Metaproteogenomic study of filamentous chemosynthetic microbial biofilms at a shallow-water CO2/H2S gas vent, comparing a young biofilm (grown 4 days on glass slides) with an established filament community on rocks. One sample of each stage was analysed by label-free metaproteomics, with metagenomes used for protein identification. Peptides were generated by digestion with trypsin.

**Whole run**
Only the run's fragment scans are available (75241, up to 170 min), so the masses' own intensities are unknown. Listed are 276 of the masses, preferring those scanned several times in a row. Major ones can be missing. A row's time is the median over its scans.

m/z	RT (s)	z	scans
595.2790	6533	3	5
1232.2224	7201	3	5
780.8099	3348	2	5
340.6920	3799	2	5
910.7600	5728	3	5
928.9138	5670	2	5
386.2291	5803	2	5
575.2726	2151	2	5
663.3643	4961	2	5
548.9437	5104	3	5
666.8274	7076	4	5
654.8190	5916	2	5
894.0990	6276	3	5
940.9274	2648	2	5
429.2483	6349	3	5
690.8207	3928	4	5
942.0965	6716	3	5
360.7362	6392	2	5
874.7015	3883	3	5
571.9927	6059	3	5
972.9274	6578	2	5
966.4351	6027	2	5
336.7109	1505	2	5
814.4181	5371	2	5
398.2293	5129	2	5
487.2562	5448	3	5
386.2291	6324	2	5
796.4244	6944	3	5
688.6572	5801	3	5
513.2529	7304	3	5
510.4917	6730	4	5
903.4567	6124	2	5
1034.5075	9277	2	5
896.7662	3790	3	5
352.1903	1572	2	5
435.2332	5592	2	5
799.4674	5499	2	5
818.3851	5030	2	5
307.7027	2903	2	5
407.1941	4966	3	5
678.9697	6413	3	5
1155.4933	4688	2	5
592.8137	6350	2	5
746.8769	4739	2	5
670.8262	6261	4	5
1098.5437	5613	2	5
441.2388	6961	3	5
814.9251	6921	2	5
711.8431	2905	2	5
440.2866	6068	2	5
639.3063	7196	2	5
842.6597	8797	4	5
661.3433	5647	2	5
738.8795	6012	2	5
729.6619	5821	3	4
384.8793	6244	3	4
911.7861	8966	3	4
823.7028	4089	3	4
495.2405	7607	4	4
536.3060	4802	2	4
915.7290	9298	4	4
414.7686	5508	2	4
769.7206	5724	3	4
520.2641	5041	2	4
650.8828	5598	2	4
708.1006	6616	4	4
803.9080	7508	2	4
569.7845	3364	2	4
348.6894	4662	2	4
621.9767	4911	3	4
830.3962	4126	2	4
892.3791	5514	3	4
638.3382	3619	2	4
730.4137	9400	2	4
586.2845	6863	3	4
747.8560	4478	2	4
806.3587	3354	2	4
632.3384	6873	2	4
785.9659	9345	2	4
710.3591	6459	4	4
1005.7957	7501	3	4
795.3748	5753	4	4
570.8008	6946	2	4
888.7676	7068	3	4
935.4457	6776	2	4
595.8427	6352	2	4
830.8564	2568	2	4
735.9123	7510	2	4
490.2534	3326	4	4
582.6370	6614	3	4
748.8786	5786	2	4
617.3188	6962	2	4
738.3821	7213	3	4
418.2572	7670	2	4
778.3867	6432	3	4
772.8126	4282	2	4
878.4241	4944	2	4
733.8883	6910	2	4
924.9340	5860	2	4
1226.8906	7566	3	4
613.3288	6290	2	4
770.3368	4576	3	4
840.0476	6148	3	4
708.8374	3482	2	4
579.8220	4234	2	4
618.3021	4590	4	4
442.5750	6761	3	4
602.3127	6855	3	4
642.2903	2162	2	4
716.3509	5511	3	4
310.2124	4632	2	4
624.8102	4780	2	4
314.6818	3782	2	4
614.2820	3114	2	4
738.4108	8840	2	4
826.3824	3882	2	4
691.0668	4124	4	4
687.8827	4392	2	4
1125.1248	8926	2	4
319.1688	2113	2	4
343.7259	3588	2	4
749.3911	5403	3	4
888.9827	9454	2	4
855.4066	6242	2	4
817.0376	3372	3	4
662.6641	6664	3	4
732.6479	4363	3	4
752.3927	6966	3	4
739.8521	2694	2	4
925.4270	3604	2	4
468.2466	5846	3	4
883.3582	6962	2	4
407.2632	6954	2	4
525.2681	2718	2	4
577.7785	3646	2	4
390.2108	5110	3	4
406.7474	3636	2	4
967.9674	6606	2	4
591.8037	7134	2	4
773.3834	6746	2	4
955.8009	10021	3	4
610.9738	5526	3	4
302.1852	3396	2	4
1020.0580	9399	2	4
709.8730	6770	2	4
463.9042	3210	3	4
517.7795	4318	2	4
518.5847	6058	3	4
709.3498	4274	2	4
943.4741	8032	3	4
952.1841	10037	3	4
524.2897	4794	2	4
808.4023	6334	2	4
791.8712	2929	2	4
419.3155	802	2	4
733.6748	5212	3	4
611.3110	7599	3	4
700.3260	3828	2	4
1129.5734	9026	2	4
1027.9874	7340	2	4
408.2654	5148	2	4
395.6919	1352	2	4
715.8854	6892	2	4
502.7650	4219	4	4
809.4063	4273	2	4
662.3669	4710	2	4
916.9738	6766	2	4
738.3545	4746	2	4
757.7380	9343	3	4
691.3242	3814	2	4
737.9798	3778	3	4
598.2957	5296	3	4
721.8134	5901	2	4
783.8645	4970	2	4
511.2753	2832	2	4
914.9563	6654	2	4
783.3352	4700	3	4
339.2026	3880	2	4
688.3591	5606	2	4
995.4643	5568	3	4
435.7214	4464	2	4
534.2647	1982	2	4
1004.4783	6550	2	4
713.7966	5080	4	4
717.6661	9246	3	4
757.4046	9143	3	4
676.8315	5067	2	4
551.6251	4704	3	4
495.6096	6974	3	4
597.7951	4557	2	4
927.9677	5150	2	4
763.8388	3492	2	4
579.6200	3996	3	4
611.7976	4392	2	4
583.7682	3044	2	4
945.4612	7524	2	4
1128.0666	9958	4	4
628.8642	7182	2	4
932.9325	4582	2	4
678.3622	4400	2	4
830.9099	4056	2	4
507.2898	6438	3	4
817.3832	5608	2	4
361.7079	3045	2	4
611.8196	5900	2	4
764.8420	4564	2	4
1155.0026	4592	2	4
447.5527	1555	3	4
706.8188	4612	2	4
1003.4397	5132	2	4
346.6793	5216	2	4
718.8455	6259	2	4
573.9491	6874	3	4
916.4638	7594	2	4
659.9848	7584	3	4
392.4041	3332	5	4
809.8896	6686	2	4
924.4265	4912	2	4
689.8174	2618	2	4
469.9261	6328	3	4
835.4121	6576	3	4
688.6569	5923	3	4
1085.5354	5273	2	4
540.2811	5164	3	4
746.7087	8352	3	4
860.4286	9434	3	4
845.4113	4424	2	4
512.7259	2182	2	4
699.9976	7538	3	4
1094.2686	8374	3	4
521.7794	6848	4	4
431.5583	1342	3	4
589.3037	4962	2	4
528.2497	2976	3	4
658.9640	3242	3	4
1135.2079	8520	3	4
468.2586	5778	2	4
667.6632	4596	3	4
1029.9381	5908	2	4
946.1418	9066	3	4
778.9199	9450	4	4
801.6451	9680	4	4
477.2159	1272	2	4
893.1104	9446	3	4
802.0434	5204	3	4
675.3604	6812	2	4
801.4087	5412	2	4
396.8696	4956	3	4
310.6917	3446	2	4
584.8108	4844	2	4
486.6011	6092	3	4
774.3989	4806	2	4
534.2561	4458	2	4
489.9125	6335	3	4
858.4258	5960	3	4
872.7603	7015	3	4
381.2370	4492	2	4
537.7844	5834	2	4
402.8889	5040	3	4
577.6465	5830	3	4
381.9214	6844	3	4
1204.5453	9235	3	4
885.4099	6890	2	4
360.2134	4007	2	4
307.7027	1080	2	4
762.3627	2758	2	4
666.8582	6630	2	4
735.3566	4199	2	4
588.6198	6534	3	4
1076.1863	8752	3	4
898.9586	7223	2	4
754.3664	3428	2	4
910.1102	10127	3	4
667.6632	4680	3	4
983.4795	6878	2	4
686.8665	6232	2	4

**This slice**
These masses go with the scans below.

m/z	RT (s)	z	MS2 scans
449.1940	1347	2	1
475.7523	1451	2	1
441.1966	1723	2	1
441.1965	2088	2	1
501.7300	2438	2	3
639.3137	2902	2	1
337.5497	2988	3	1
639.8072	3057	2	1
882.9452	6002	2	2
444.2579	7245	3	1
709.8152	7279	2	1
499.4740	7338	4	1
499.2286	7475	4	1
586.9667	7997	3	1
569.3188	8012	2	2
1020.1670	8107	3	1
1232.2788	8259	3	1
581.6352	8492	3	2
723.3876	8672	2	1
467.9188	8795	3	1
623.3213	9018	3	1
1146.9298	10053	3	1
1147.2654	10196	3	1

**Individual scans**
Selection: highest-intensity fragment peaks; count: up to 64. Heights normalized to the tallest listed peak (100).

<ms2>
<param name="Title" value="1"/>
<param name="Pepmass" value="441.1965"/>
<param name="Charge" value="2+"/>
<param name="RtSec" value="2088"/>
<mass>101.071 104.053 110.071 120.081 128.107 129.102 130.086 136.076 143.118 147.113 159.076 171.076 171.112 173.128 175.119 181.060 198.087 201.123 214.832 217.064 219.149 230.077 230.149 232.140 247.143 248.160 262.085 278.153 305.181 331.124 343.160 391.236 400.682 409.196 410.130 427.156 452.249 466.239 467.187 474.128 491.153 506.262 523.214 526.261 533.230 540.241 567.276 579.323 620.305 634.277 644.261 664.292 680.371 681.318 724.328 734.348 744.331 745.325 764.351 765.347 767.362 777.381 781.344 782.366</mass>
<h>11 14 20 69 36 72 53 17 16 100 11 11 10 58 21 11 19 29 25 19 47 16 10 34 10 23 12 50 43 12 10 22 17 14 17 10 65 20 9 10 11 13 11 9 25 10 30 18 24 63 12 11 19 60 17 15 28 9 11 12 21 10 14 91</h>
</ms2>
Labelled peaks: 147.11 (y(1)), 278.15 (y(2)), 391.24 (y(3)), 506.26 (y(4)), 620.31 (y(5)), 734.35 (y(6)), 262.09 (b(2)), 491.15 (b(4)), 129.10 (y(1)-H2O), 130.09 (y(1)-NH3), 198.09 (b(2)-CH4SO), 427.16 (b(4)-CH4SO), 474.13 (b(4)-NH3), 540.24 (b(5)-CH4SO), 409.20 (precursor-CH4SO++), 343.16 (int. NDL), 104.05 (immonium M)
Possible sequences:
  M(ox)NNDLMK (firm, 99%)

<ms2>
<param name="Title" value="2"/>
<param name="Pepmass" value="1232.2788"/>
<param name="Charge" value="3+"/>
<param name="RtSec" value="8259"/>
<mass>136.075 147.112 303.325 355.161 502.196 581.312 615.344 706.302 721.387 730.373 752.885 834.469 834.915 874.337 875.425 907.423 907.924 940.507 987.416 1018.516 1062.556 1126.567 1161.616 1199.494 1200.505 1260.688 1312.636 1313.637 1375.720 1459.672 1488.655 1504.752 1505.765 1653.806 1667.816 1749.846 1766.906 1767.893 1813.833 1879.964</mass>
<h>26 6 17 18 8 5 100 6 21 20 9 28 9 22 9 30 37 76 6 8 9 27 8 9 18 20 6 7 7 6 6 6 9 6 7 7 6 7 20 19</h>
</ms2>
Labelled peaks: 147.11 (y(1)), 721.39 (b(6)), 834.47 (b(7)), 1062.56 (b(10)), 1161.62 (b(11)), 581.31 (b(11)++), 1260.69 (b(12)), 1375.72 (b(13)), 1504.75 (b(14)), 752.89 (b(14)++), 1667.82 (b(15)), 1766.91 (b(16)), 1879.96 (b(17)), 940.51 (b(17)++), 1312.64 (b(23)++), 1749.85 (b(16)-NH3), 875.43 (b(16)-NH3++), 355.16 (int. PEQ), 502.20 (int. PEQM(ox)), 136.08 (immonium Y), 1505.77 (b(14) isotope)
Possible sequences:
  IIDEHIIGGNVVDEYVIPEQM(ox)WGEAIDPATQVK (good, 90%)

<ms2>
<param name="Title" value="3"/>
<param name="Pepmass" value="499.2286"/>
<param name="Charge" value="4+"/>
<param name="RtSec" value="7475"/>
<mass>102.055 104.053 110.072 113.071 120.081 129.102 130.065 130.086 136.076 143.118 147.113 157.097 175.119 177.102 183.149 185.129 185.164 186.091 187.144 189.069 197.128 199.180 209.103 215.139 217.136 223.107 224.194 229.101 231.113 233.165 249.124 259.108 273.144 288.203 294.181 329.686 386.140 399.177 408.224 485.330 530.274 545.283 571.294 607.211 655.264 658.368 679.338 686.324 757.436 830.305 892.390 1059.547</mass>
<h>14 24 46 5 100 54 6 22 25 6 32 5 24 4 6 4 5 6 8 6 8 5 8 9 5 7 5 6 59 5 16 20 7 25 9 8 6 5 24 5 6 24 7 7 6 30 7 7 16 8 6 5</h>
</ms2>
Labelled peaks: 147.11 (y(1)), 294.18 (y(2)), 408.22 (y(4)), 545.28 (y(5)), 273.14 (y(5)++), 658.37 (y(6)), 329.69 (y(6)++), 757.44 (y(7)), 1059.55 (y(10)), 530.27 (y(10)++), 129.10 (y(1)-H2O), 130.09 (y(1)-NH3), 259.11 (b(2)-H2O), 655.26 (b(6)-H2O), 102.06 (a(1)), 249.12 (a(2)), 189.07 (int. GM), 209.10 (int. AH), 399.18 (int. HGGF), 104.05 (immonium M), 110.07 (immonium H), 120.08 (immonium F)
Possible sequences:
  EFGMAHMMNGMVLHGGFK (good, 90%)

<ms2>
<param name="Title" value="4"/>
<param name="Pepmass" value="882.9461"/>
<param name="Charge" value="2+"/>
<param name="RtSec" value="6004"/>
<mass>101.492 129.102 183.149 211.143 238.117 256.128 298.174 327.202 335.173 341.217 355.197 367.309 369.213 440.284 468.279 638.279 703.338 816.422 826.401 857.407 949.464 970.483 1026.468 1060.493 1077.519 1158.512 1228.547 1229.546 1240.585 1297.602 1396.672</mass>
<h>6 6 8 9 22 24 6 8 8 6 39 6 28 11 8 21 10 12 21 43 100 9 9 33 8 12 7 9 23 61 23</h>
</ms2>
Labelled peaks: 638.28 (y(6)), 949.46 (y(9)), 1077.52 (y(10)), 1240.59 (y(11)), 1297.60 (y(12)), 1396.67 (y(13)), 826.40 (y(16)++), 211.14 (b(2)), 298.17 (b(3)), 369.21 (b(4)), 468.28 (b(5)), 816.42 (b(8)), 129.10 (y(1)-H2O), 1060.49 (y(10)-NH3), 183.15 (a(2)), 341.22 (a(4)), 440.28 (a(5)), 238.12 (int. PSA-H2O), 256.13 (int. PSA), 355.20 (int. PSAV)
Possible sequences:
  IPSAVGYQPTLASEM(ox)GK (firm, 99%)

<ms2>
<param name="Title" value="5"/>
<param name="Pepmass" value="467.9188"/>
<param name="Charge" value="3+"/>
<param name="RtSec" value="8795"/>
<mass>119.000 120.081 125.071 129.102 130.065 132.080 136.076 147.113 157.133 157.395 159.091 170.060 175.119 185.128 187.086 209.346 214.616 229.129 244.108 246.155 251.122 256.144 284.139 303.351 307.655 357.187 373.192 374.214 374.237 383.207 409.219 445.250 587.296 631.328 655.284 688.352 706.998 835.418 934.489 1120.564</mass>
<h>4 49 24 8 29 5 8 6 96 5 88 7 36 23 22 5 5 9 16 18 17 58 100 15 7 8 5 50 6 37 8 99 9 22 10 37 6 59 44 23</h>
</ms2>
Labelled peaks: 175.12 (y(1)), 246.16 (y(2)), 374.21 (y(3)), 445.25 (y(4)), 631.33 (y(5)), 688.35 (y(6)), 835.42 (y(7)), 934.49 (y(8)), 1120.56 (y(9)), 185.13 (b(2)), 229.13 (y(2)-NH3), 357.19 (y(3)-NH3), 214.62 (y(4)-NH3++), 307.66 (y(5)-NH3++), 157.13 (a(2)), 244.11 (int. GW), 256.14 (int. PW-CO), 284.14 (int. PW), 383.21 (int. PWV), 587.30 (int. PWVFG), 120.08 (immonium F), 159.09 (immonium W)
Possible sequences:
  AIPWVFGWAQAR (firm, 99%)

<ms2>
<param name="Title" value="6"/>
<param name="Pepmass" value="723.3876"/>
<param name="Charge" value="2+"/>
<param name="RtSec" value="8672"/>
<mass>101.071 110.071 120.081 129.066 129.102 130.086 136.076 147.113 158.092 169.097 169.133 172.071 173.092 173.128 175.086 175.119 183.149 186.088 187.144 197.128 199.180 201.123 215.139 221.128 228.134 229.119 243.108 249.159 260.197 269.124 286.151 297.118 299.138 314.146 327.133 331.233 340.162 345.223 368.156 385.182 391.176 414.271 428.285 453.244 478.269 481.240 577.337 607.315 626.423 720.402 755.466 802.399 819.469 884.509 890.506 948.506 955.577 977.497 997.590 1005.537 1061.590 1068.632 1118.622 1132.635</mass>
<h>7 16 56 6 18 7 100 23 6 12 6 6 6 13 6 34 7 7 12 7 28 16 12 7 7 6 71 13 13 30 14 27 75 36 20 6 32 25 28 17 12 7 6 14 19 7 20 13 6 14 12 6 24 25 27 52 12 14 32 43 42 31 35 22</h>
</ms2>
Labelled peaks: 147.11 (y(1)), 260.20 (y(2)), 331.23 (y(3)), 478.27 (y(4)), 577.34 (y(5)), 819.47 (y(7)), 948.51 (y(8)), 1061.59 (y(9)), 1132.64 (y(10)), 129.07 (b(2)), 243.11 (b(3)), 314.15 (b(4)), 385.18 (b(5)), 129.10 (y(1)-H2O), 130.09 (y(1)-NH3), 414.27 (y(4)-CH4SO), 626.42 (y(6)-CH4SO), 755.47 (y(7)-CH4SO), 884.51 (y(8)-CH4SO), 997.59 (y(9)-CH4SO), 1068.63 (y(10)-CH4SO), 297.12 (b(4)-NH3), 368.16 (b(5)-NH3), 481.24 (b(6)-NH3), 101.07 (a(2)), 286.15 (a(4))
Possible sequences:
  AGNAALEEIVM(ox)ALK (firm, 99%)

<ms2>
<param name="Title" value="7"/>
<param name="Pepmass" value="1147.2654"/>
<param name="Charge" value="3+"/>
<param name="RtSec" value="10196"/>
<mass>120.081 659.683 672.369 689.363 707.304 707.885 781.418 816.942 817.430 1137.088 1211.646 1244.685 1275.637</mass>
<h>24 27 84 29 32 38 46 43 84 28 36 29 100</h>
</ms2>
Labelled peaks: 817.43 (y(7)), 1275.64 (y(11)), 1244.69 (b(13)), 1211.65 (y(11)-CH4SO), 120.08 (immonium F)
Possible sequences:
  FPIGISFPAGSGLVAFAAVTGAMPLTM(ox)PESVMVR as its M+2 isotope (tentative, 55%)

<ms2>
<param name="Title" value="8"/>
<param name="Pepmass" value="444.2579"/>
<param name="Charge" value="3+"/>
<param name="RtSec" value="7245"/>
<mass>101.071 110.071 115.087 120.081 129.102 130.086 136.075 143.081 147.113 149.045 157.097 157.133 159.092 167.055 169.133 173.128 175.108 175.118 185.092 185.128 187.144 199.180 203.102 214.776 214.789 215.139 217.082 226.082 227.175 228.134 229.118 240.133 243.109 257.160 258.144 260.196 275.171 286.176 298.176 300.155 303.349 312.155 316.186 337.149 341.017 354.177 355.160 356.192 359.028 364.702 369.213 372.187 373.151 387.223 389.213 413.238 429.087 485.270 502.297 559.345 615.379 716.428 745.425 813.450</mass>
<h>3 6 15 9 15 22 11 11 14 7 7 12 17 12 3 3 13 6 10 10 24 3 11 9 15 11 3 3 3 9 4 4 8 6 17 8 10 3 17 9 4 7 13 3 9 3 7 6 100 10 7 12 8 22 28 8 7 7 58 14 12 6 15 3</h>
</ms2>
Labelled peaks: 147.11 (y(1)), 275.17 (y(2)), 389.21 (y(3)), 502.30 (y(4)), 615.38 (y(5)), 716.43 (y(6)), 203.10 (b(2)), 316.19 (b(3)), 387.22 (b(4)), 129.10 (y(1)-H2O), 130.09 (y(1)-NH3), 257.16 (y(2)-H2O), 258.14 (y(2)-NH3), 372.19 (y(3)-NH3), 485.27 (y(4)-NH3), 813.45 (y(7)-H2O), 185.09 (b(2)-H2O), 298.18 (b(3)-H2O), 369.21 (b(4)-H2O), 175.11 (a(2)), 286.18 (int. TLA), 300.16 (int. AID), 356.19 (int. INQ), 413.24 (int. LAID), 101.07 (immonium Q)
Possible sequences:
  TTLAIDTIINQK (fair, 75%)
  TTIAIDTILNQK (speculative, 25%)
These differ only by I and L, which have the same mass.

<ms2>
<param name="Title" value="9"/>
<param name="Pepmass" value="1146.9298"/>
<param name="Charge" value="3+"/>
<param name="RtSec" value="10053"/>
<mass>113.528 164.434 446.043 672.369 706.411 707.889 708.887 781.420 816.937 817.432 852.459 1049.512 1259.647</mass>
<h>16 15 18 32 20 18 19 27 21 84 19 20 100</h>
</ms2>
Labelled peaks: 817.43 (y(7)), 1049.51 (y(9)), 1259.65 (y(11))
Possible sequences:
  FPIGISFPAGSGLVAFAAVTGAM(ox)PLTMPESVMVR as its M+1 isotope (tentative, 60%)

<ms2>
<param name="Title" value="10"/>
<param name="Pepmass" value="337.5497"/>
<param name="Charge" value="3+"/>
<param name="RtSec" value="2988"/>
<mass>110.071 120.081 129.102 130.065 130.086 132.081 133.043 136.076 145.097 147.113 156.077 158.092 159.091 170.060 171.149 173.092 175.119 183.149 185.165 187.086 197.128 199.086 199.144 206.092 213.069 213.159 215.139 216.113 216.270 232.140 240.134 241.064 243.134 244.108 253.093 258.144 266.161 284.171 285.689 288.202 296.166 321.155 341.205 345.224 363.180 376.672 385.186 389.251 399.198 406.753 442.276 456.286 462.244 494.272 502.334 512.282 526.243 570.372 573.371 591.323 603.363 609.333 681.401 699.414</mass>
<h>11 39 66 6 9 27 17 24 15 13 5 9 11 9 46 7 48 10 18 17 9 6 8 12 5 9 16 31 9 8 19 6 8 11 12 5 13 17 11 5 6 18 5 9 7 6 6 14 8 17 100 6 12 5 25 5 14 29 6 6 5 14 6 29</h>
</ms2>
Labelled peaks: 175.12 (y(1)), 232.14 (y(2)), 345.22 (y(3)), 442.28 (y(4)), 570.37 (y(5)), 285.69 (y(5)++), 699.41 (y(6)), 406.75 (y(7)++), 456.29 (y(8)++), 199.14 (b(2)), 158.09 (y(1)-NH3), 681.40 (y(6)-H2O), 341.21 (y(6)-H2O++), 171.15 (a(2))
Possible sequences:
  VVLEKPIGR (firm, 99%)

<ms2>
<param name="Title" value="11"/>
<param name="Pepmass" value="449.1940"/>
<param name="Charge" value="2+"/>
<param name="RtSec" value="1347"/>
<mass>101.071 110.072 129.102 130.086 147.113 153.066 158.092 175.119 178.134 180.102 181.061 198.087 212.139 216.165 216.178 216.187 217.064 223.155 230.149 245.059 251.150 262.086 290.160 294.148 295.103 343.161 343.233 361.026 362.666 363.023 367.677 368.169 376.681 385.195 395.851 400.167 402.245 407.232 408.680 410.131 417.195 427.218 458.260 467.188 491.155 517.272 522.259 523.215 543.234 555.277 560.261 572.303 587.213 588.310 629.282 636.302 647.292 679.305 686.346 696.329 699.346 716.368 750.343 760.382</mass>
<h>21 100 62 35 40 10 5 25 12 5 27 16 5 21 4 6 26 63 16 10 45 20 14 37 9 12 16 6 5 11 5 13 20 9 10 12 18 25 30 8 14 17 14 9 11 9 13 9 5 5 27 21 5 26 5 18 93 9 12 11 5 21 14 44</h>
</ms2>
Relative to scan 1, the neutral mass is about 16.00 Da heavier. Recurring here: that scan's b(2), b(4) and y(1). Moved by the same mass: that scan's y(2) to 294.15, y(3) to 407.23, y(4) to 522.26, y(5) to 636.30, y(6) to 750.34.
Labelled peaks: 147.11 (y(1)), 294.15 (y(2)), 407.23 (y(3)), 522.26 (y(4)), 636.30 (y(5)), 750.34 (y(6)), 262.09 (b(2)), 491.16 (b(4)), 129.10 (y(1)-H2O), 130.09 (y(1)-NH3), 230.15 (y(2)-CH4SO), 343.23 (y(3)-CH4SO), 458.26 (y(4)-CH4SO), 572.30 (y(5)-CH4SO), 686.35 (y(6)-CH4SO), 198.09 (b(2)-CH4SO), 245.06 (b(2)-NH3), 587.21 (b(5)-NH3), 417.20 (precursor-CH4SO++)
Possible sequences:
  M(ox)NNDLM(ox)K (firm, 99%)

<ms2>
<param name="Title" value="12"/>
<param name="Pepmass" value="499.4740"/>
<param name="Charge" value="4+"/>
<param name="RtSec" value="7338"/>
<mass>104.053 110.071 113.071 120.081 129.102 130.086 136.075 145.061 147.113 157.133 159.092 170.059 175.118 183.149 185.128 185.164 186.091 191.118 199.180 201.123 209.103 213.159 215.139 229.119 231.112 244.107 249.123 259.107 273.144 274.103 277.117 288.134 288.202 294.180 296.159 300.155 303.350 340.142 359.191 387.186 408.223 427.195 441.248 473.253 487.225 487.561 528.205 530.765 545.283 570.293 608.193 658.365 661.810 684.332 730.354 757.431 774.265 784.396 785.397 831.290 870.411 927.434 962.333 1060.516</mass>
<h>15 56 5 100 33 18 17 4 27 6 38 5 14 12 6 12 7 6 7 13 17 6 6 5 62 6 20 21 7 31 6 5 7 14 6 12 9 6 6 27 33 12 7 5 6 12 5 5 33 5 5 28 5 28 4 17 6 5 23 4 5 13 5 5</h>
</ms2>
Relative to scan 3, this peptide measures about 0.98 Da heavier. The peaks in common include scan 3's y(1), y(2), y(4), y(5), y(5)++, y(6) and y(7). Shifted by that mass, divided by the ion's charge: that scan's y(10) to 1060.52, y(10)++ to 530.77.
Labelled peaks: 147.11 (y(1)), 294.18 (y(2)), 408.22 (y(4)), 545.28 (y(5)), 273.14 (y(5)++), 658.37 (y(6)), 757.43 (y(7)), 473.25 (y(9)++), 1060.52 (y(10)), 530.77 (y(10)++), 661.81 (y(12)++), 487.23 (y(13)+++), 277.12 (b(2)), 129.10 (y(1)-H2O), 130.09 (y(1)-NH3), 259.11 (b(2)-H2O), 249.12 (a(2)), 185.16 (int. VL-CO), 209.10 (int. AH), 213.16 (int. VL), 340.14 (int. MAH), 104.05 (immonium M), 110.07 (immonium H), 120.08 (immonium F)
Possible sequences:
  EFGMAHMMN(deam)GMVLHGGFK (firm, 99%)

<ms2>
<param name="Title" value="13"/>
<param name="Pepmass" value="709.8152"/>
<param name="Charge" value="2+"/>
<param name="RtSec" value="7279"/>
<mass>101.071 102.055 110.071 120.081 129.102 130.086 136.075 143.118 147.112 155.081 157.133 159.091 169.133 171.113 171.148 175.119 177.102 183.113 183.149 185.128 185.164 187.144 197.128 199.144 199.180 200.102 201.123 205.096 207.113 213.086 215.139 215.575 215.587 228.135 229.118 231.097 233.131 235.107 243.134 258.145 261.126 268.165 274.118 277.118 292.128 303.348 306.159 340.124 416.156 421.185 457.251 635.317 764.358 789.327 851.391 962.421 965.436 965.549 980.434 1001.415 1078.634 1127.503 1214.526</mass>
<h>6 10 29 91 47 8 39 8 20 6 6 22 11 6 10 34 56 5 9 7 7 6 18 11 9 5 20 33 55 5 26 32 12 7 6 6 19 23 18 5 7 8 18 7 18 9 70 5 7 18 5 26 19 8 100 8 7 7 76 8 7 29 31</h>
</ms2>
Labelled peaks: 175.12 (y(1)), 306.16 (y(2)), 421.19 (y(3)), 635.32 (y(5)), 764.36 (y(6)), 851.39 (y(7)), 980.43 (y(8)), 1127.50 (y(9)), 1214.53 (y(10)), 205.10 (b(2)), 292.13 (b(3)), 962.42 (y(8)-H2O), 274.12 (b(3)-H2O), 177.10 (a(2)), 187.14 (int. TL-CO), 197.13 (int. TL-H2O), 201.12 (int. LD-CO), 207.11 (int. FS-CO), 213.09 (int. ET-H2O), 215.14 (int. TL), 229.12 (int. LD), 231.10 (int. ET), 235.11 (int. FS), 277.12 (int. FE), 102.06 (immonium E), 120.08 (immonium F)
Possible sequences:
  GFSFESETLDMR (firm, 99%)

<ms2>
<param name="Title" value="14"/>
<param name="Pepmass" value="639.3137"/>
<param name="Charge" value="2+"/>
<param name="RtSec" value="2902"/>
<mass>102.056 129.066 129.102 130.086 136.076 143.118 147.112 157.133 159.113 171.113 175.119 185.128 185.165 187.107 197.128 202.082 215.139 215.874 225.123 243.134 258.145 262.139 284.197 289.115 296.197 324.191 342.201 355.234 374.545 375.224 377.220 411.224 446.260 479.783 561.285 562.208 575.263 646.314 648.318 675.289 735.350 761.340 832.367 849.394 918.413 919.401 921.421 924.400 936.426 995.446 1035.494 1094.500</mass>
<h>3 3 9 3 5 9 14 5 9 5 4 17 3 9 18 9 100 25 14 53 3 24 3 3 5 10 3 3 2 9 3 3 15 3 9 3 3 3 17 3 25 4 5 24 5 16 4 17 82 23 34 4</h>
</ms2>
Labelled peaks: 147.11 (y(1)), 262.14 (y(2)), 375.22 (y(3)), 446.26 (y(4)), 561.29 (y(5)), 648.32 (y(6)), 735.35 (y(7)), 849.39 (y(8)), 936.43 (y(9)), 1035.49 (y(10)), 243.13 (b(2)), 342.20 (b(3)), 832.37 (b(8)), 129.10 (y(1)-H2O), 130.09 (y(1)-NH3), 918.41 (y(9)-H2O), 919.40 (y(9)-NH3), 225.12 (b(2)-H2O), 324.19 (b(3)-H2O), 411.22 (b(4)-H2O), 102.06 (a(1)), 215.14 (a(2)), 157.13 (int. AL-CO), 159.11 (int. VS-CO), 185.13 (int. AL), 187.11 (int. VS), 202.08 (int. SN), 289.12 (int. SNS)
Possible sequences:
  ELVSNSSDALDK (tentative, 50%)
  ELVSNSSDAIDK (tentative, 50%)
These differ only by I and L, which have the same mass.

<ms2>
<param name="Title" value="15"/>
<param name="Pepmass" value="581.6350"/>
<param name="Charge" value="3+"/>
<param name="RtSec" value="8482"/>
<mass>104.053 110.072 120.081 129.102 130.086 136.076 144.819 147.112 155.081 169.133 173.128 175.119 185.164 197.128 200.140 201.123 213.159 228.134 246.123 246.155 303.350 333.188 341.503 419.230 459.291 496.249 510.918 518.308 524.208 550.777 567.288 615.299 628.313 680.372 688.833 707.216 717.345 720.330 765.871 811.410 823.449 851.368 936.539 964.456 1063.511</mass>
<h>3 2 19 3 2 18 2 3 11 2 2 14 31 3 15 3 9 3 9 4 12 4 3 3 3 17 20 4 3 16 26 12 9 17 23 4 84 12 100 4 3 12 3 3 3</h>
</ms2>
Labelled peaks: 175.12 (y(1)), 246.16 (y(2)), 333.19 (y(3)), 496.25 (y(4)), 567.29 (y(5)), 680.37 (y(6)), 811.41 (y(7)), 615.30 (y(11)++), 688.83 (y(12)++), 717.35 (y(13)++), 765.87 (y(14)++), 510.92 (y(14)+++), 213.16 (b(2)), 185.16 (a(2)), 155.08 (int. PG), 169.13 (int. VP-CO), 197.13 (int. VP), 524.21 (int. PGFE(na)A), 104.05 (immonium M), 120.08 (immonium F), 136.08 (immonium Y)
Possible sequences:
  LVPGFEAPVMLAYSAR and a sodium ion in place of a proton (+21.982 Da), position not fixed by the fragments (good, 90%)

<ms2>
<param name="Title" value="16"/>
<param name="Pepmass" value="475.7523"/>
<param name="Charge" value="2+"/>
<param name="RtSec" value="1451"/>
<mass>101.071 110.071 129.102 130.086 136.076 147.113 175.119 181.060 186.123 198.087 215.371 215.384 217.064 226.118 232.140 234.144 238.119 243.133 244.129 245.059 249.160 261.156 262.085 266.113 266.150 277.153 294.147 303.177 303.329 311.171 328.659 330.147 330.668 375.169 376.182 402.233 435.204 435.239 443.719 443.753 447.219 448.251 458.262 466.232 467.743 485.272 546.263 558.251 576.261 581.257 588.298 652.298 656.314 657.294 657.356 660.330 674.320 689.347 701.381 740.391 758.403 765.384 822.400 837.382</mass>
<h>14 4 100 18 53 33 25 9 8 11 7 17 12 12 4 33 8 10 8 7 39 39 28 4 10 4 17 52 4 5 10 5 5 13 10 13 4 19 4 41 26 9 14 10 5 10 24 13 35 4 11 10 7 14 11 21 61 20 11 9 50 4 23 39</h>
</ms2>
Labelled peaks: 147.11 (y(1)), 294.15 (y(2)), 466.23 (y(4)), 581.26 (y(5)), 652.30 (y(6)), 765.38 (y(7)), 822.40 (y(8)), 186.12 (b(2)), 485.27 (b(5)), 657.36 (b(7)), 129.10 (y(1)-H2O), 130.09 (y(1)-NH3), 402.23 (y(4)-CH4SO), 588.30 (y(6)-CH4SO), 701.38 (y(7)-CH4SO), 758.40 (y(8)-CH4SO), 740.39 (b(8)-CH4SO), 443.75 (precursor-CH4SO++)
Possible sequences:
  KGLADTAM(ox)K (good, 90%)

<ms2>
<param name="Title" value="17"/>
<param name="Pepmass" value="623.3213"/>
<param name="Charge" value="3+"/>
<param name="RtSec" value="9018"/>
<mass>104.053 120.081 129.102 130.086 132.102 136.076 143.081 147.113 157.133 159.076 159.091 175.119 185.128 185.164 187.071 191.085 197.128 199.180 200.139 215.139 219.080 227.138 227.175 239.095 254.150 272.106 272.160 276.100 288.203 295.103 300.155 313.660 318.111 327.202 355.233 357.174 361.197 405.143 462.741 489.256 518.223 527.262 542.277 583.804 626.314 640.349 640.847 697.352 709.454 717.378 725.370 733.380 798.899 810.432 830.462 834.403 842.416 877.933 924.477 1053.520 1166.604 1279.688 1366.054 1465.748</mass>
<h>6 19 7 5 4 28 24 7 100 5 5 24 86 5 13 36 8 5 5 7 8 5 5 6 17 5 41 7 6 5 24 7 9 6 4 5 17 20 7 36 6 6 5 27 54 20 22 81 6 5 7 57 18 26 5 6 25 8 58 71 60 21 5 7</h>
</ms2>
Labelled peaks: 175.12 (y(1)), 361.20 (y(2)), 489.26 (y(3)), 626.31 (y(4)), 313.66 (y(4)++), 697.35 (y(5)), 810.43 (y(6)), 924.48 (y(7)), 462.74 (y(7)++), 1053.52 (y(8)), 527.26 (y(8)++), 1166.60 (y(9)), 583.80 (y(9)++), 1279.69 (y(10)), 640.35 (y(10)++), 1465.75 (y(12)), 733.38 (y(12)++), 798.90 (y(13)++), 842.42 (y(14)++), 877.93 (y(15)++), 185.13 (b(2)), 272.16 (b(3)), 254.15 (b(3)-H2O), 157.13 (a(2)), 159.08 (int. AS), 187.07 (int. GE), 191.09 (int. SM-CO), 199.18 (int. IL-CO), 219.08 (int. SM), 227.18 (int. IL), 276.10 (int. SMG), 300.16 (int. GEI), 318.11 (int. MGE), 357.17 (int. LEN), 405.14 (int. SMGE), 104.05 (immonium M), 159.09 (immonium W), 640.85 (y(10)++ isotope)
Possible sequences:
  LASMGEILENIAHQWR (firm, 99%)

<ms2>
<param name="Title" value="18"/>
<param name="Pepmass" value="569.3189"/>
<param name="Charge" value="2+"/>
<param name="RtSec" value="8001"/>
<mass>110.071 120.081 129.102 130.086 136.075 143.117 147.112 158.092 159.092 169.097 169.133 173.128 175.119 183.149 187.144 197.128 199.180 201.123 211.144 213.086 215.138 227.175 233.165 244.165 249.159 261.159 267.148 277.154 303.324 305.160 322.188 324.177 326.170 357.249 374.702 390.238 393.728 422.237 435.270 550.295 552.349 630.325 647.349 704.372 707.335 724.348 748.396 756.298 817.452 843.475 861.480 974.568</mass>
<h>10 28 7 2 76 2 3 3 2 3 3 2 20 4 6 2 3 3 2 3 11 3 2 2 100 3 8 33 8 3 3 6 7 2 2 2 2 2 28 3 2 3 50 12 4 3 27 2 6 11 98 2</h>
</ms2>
Labelled peaks: 175.12 (y(1)), 322.19 (y(2)), 435.27 (y(3)), 550.30 (y(4)), 647.35 (y(5)), 324.18 (y(5)++), 748.40 (y(6)), 374.70 (y(6)++), 861.48 (y(7)), 974.57 (y(8)), 277.15 (b(2)), 390.24 (b(3)), 158.09 (y(1)-NH3), 305.16 (y(2)-NH3), 630.33 (y(5)-NH3), 843.48 (y(7)-H2O), 422.24 (y(7)-H2O++), 249.16 (a(2)), 187.14 (int. LT-CO), 197.13 (int. LT-H2O), 199.18 (int. IL-CO), 213.09 (int. PD), 215.14 (int. LT), 227.18 (int. IL), 233.17 (int. IF-CO), 261.16 (int. IF), 326.17 (int. PDI), 120.08 (immonium F), 136.08 (immonium Y)
Possible sequences:
  YILTPDIFR (firm, 99%)

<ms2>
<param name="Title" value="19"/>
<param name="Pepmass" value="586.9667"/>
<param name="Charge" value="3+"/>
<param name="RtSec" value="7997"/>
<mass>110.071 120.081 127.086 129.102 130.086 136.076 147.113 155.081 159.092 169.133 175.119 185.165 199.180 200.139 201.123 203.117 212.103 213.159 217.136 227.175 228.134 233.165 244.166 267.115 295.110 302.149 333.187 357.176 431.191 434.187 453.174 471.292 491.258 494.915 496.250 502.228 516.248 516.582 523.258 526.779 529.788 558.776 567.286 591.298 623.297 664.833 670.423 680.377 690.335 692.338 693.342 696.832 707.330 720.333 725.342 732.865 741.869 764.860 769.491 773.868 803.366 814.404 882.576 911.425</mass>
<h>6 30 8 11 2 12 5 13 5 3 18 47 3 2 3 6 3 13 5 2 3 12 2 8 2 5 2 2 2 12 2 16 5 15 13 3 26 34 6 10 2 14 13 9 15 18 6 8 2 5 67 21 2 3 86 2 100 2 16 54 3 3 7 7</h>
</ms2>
Labelled peaks: none made
Possible sequences: unknown

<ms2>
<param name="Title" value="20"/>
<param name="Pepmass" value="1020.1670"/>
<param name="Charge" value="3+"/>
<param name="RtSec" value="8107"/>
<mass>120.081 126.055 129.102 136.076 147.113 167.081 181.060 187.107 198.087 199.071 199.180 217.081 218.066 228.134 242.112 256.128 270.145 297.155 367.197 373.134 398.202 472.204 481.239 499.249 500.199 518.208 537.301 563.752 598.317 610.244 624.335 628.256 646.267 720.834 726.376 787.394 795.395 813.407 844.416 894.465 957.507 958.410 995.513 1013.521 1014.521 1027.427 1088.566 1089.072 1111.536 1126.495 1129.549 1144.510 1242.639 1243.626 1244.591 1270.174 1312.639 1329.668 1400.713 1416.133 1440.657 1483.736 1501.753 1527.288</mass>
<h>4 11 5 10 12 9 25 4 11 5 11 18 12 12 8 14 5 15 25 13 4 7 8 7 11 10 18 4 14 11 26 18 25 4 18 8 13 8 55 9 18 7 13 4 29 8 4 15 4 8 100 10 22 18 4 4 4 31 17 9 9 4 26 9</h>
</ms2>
Labelled peaks: 147.11 (y(1)), 367.20 (y(3)), 537.30 (y(5)), 624.34 (y(6)), 787.39 (y(7)), 844.42 (y(8)), 957.51 (y(9)), 1014.52 (y(10)), 129.10 (y(1)-H2O), 499.25 (y(10)-NH3++), 1111.54 (y(11)-NH3), 256.13 (b(3)-H2O), 500.20 (b(5)-NH3), 628.26 (b(6)-NH3), 1027.43 (b(11)-NH3), 1126.50 (b(12)-NH3), 1440.66 (b(15)-NH3), 228.13 (int. GIG), 242.11 (int. PGS), 136.08 (immonium Y)
Possible sequences:
  SSVNEQPGSASVVQSVSSSLNGIGYSGIGYK (good, 90%)

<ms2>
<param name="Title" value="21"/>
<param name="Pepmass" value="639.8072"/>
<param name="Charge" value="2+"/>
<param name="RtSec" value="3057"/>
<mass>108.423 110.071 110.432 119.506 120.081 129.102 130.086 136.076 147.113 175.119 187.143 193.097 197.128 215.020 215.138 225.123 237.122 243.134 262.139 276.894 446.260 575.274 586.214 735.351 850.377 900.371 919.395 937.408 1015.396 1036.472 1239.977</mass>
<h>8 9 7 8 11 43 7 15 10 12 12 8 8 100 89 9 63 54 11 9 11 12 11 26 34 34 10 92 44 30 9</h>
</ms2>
Labelled peaks: 147.11 (y(1)), 262.14 (y(2)), 446.26 (y(4)), 735.35 (y(7)), 850.38 (y(8)), 937.41 (y(9)), 1036.47 (y(10)), 243.13 (b(2)), 129.10 (y(1)-H2O), 130.09 (y(1)-NH3), 919.40 (y(9)-H2O), 225.12 (b(2)-H2O), 215.14 (a(2))
Possible sequences:
  ELVSN(deam)SSDAIDK (fair, 70%)
  ELVSN(deam)SSDALDK (speculative, 25%)
These differ only by I and L, which have the same mass.

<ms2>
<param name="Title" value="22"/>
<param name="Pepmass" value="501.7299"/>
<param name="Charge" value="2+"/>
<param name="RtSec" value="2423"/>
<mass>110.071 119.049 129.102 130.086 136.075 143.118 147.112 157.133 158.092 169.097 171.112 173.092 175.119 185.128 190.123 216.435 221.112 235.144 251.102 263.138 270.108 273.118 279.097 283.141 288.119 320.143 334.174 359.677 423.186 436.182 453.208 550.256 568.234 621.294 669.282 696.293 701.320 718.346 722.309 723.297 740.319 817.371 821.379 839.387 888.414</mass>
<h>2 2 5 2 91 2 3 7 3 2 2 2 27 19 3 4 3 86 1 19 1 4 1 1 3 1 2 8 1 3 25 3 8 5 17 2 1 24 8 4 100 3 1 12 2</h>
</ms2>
Labelled peaks: 175.12 (y(1)), 453.21 (y(3)), 568.23 (y(4)), 669.28 (y(5)), 740.32 (y(6)), 839.39 (y(7)), 263.14 (b(2)), 334.17 (b(3)), 158.09 (y(1)-NH3), 273.12 (y(2)-NH3), 436.18 (y(3)-NH3), 722.31 (y(6)-H2O), 723.30 (y(6)-NH3), 821.38 (y(7)-H2O), 235.14 (a(2)), 143.12 (int. VA-CO), 171.11 (int. VA), 173.09 (int. AT), 251.10 (int. DY-CO), 270.11 (int. ATD-H2O), 279.10 (int. DY), 288.12 (int. ATD), 136.08 (immonium Y)
Possible sequences:
  YVATDYDR (firm, 99%)

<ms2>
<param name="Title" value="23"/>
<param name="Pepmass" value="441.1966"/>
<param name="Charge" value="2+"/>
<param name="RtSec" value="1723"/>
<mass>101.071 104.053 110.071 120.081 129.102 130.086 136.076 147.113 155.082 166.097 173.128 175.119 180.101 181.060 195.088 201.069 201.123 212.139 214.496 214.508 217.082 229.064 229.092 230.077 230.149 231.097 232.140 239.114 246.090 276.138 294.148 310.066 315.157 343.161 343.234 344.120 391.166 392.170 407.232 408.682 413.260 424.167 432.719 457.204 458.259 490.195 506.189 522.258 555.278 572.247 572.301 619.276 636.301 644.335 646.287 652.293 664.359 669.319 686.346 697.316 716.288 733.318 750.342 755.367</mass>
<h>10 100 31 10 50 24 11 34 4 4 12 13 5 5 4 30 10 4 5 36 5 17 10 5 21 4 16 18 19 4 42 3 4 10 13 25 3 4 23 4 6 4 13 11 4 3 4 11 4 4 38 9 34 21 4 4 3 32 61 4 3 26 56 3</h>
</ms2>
Against scan 11, the neutral mass is about 15.99 Da lighter. Shared peaks include that scan's y(1), y(2), y(3), y(4), y(5) and y(6). Moved by the same mass: scan 11's b(2) to 246.09.
Labelled peaks: 147.11 (y(1)), 294.15 (y(2)), 407.23 (y(3)), 522.26 (y(4)), 636.30 (y(5)), 750.34 (y(6)), 246.09 (b(2)), 129.10 (y(1)-H2O), 130.09 (y(1)-NH3), 230.15 (y(2)-CH4SO), 276.14 (y(2)-H2O), 343.23 (y(3)-CH4SO), 458.26 (y(4)-CH4SO), 572.30 (y(5)-CH4SO), 619.28 (y(5)-NH3), 686.35 (y(6)-CH4SO), 733.32 (y(6)-NH3), 229.06 (b(2)-NH3), 343.16 (int. NDL), 344.12 (int. NND), 457.20 (int. NNDL), 490.20 (int. NDLM(ox)), 104.05 (immonium M)
Possible sequences:
  MNNDLM(ox)K (firm, 99%)

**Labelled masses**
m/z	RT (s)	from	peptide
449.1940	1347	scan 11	M(ox)NNDLM(ox)K
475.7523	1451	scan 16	KGLADTAM(ox)K
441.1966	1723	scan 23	MNNDLM(ox)K
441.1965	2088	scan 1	M(ox)NNDLMK
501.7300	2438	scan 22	YVATDYDR
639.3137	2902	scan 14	ELVSNSSDALDK (I or L uncertain)
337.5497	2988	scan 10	VVLEKPIGR
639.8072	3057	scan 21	ELVSN(deam)SSDAIDK (I or L uncertain)
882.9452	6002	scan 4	IPSAVGYQPTLASEM(ox)GK
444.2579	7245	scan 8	TTLAIDTIINQK (I or L uncertain)
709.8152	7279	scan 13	GFSFESETLDMR
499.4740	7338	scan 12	EFGMAHMMN(deam)GMVLHGGFK
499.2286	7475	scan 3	EFGMAHMMNGMVLHGGFK
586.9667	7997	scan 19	no label
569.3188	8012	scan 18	YILTPDIFR
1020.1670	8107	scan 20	SSVNEQPGSASVVQSVSSSLNGIGYSGIGYK
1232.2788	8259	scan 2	IIDEHIIGGNVVDEYVIPEQM(ox)WGEAIDPATQVK
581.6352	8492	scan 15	LVPGFEAPVMLAYSAR + a sodium ion in place of a proton (+21.982 Da) (site open)
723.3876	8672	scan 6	AGNAALEEIVM(ox)ALK
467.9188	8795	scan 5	AIPWVFGWAQAR
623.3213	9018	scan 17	LASMGEILENIAHQWR
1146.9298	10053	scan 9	FPIGISFPAGSGLVAFAAVTGAM(ox)PLTMPESVMVR as its M+1 isotope (uncertain)
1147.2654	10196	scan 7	FPIGISFPAGSGLVAFAAVTGAMPLTM(ox)PESVMVR as its M+2 isotope (uncertain)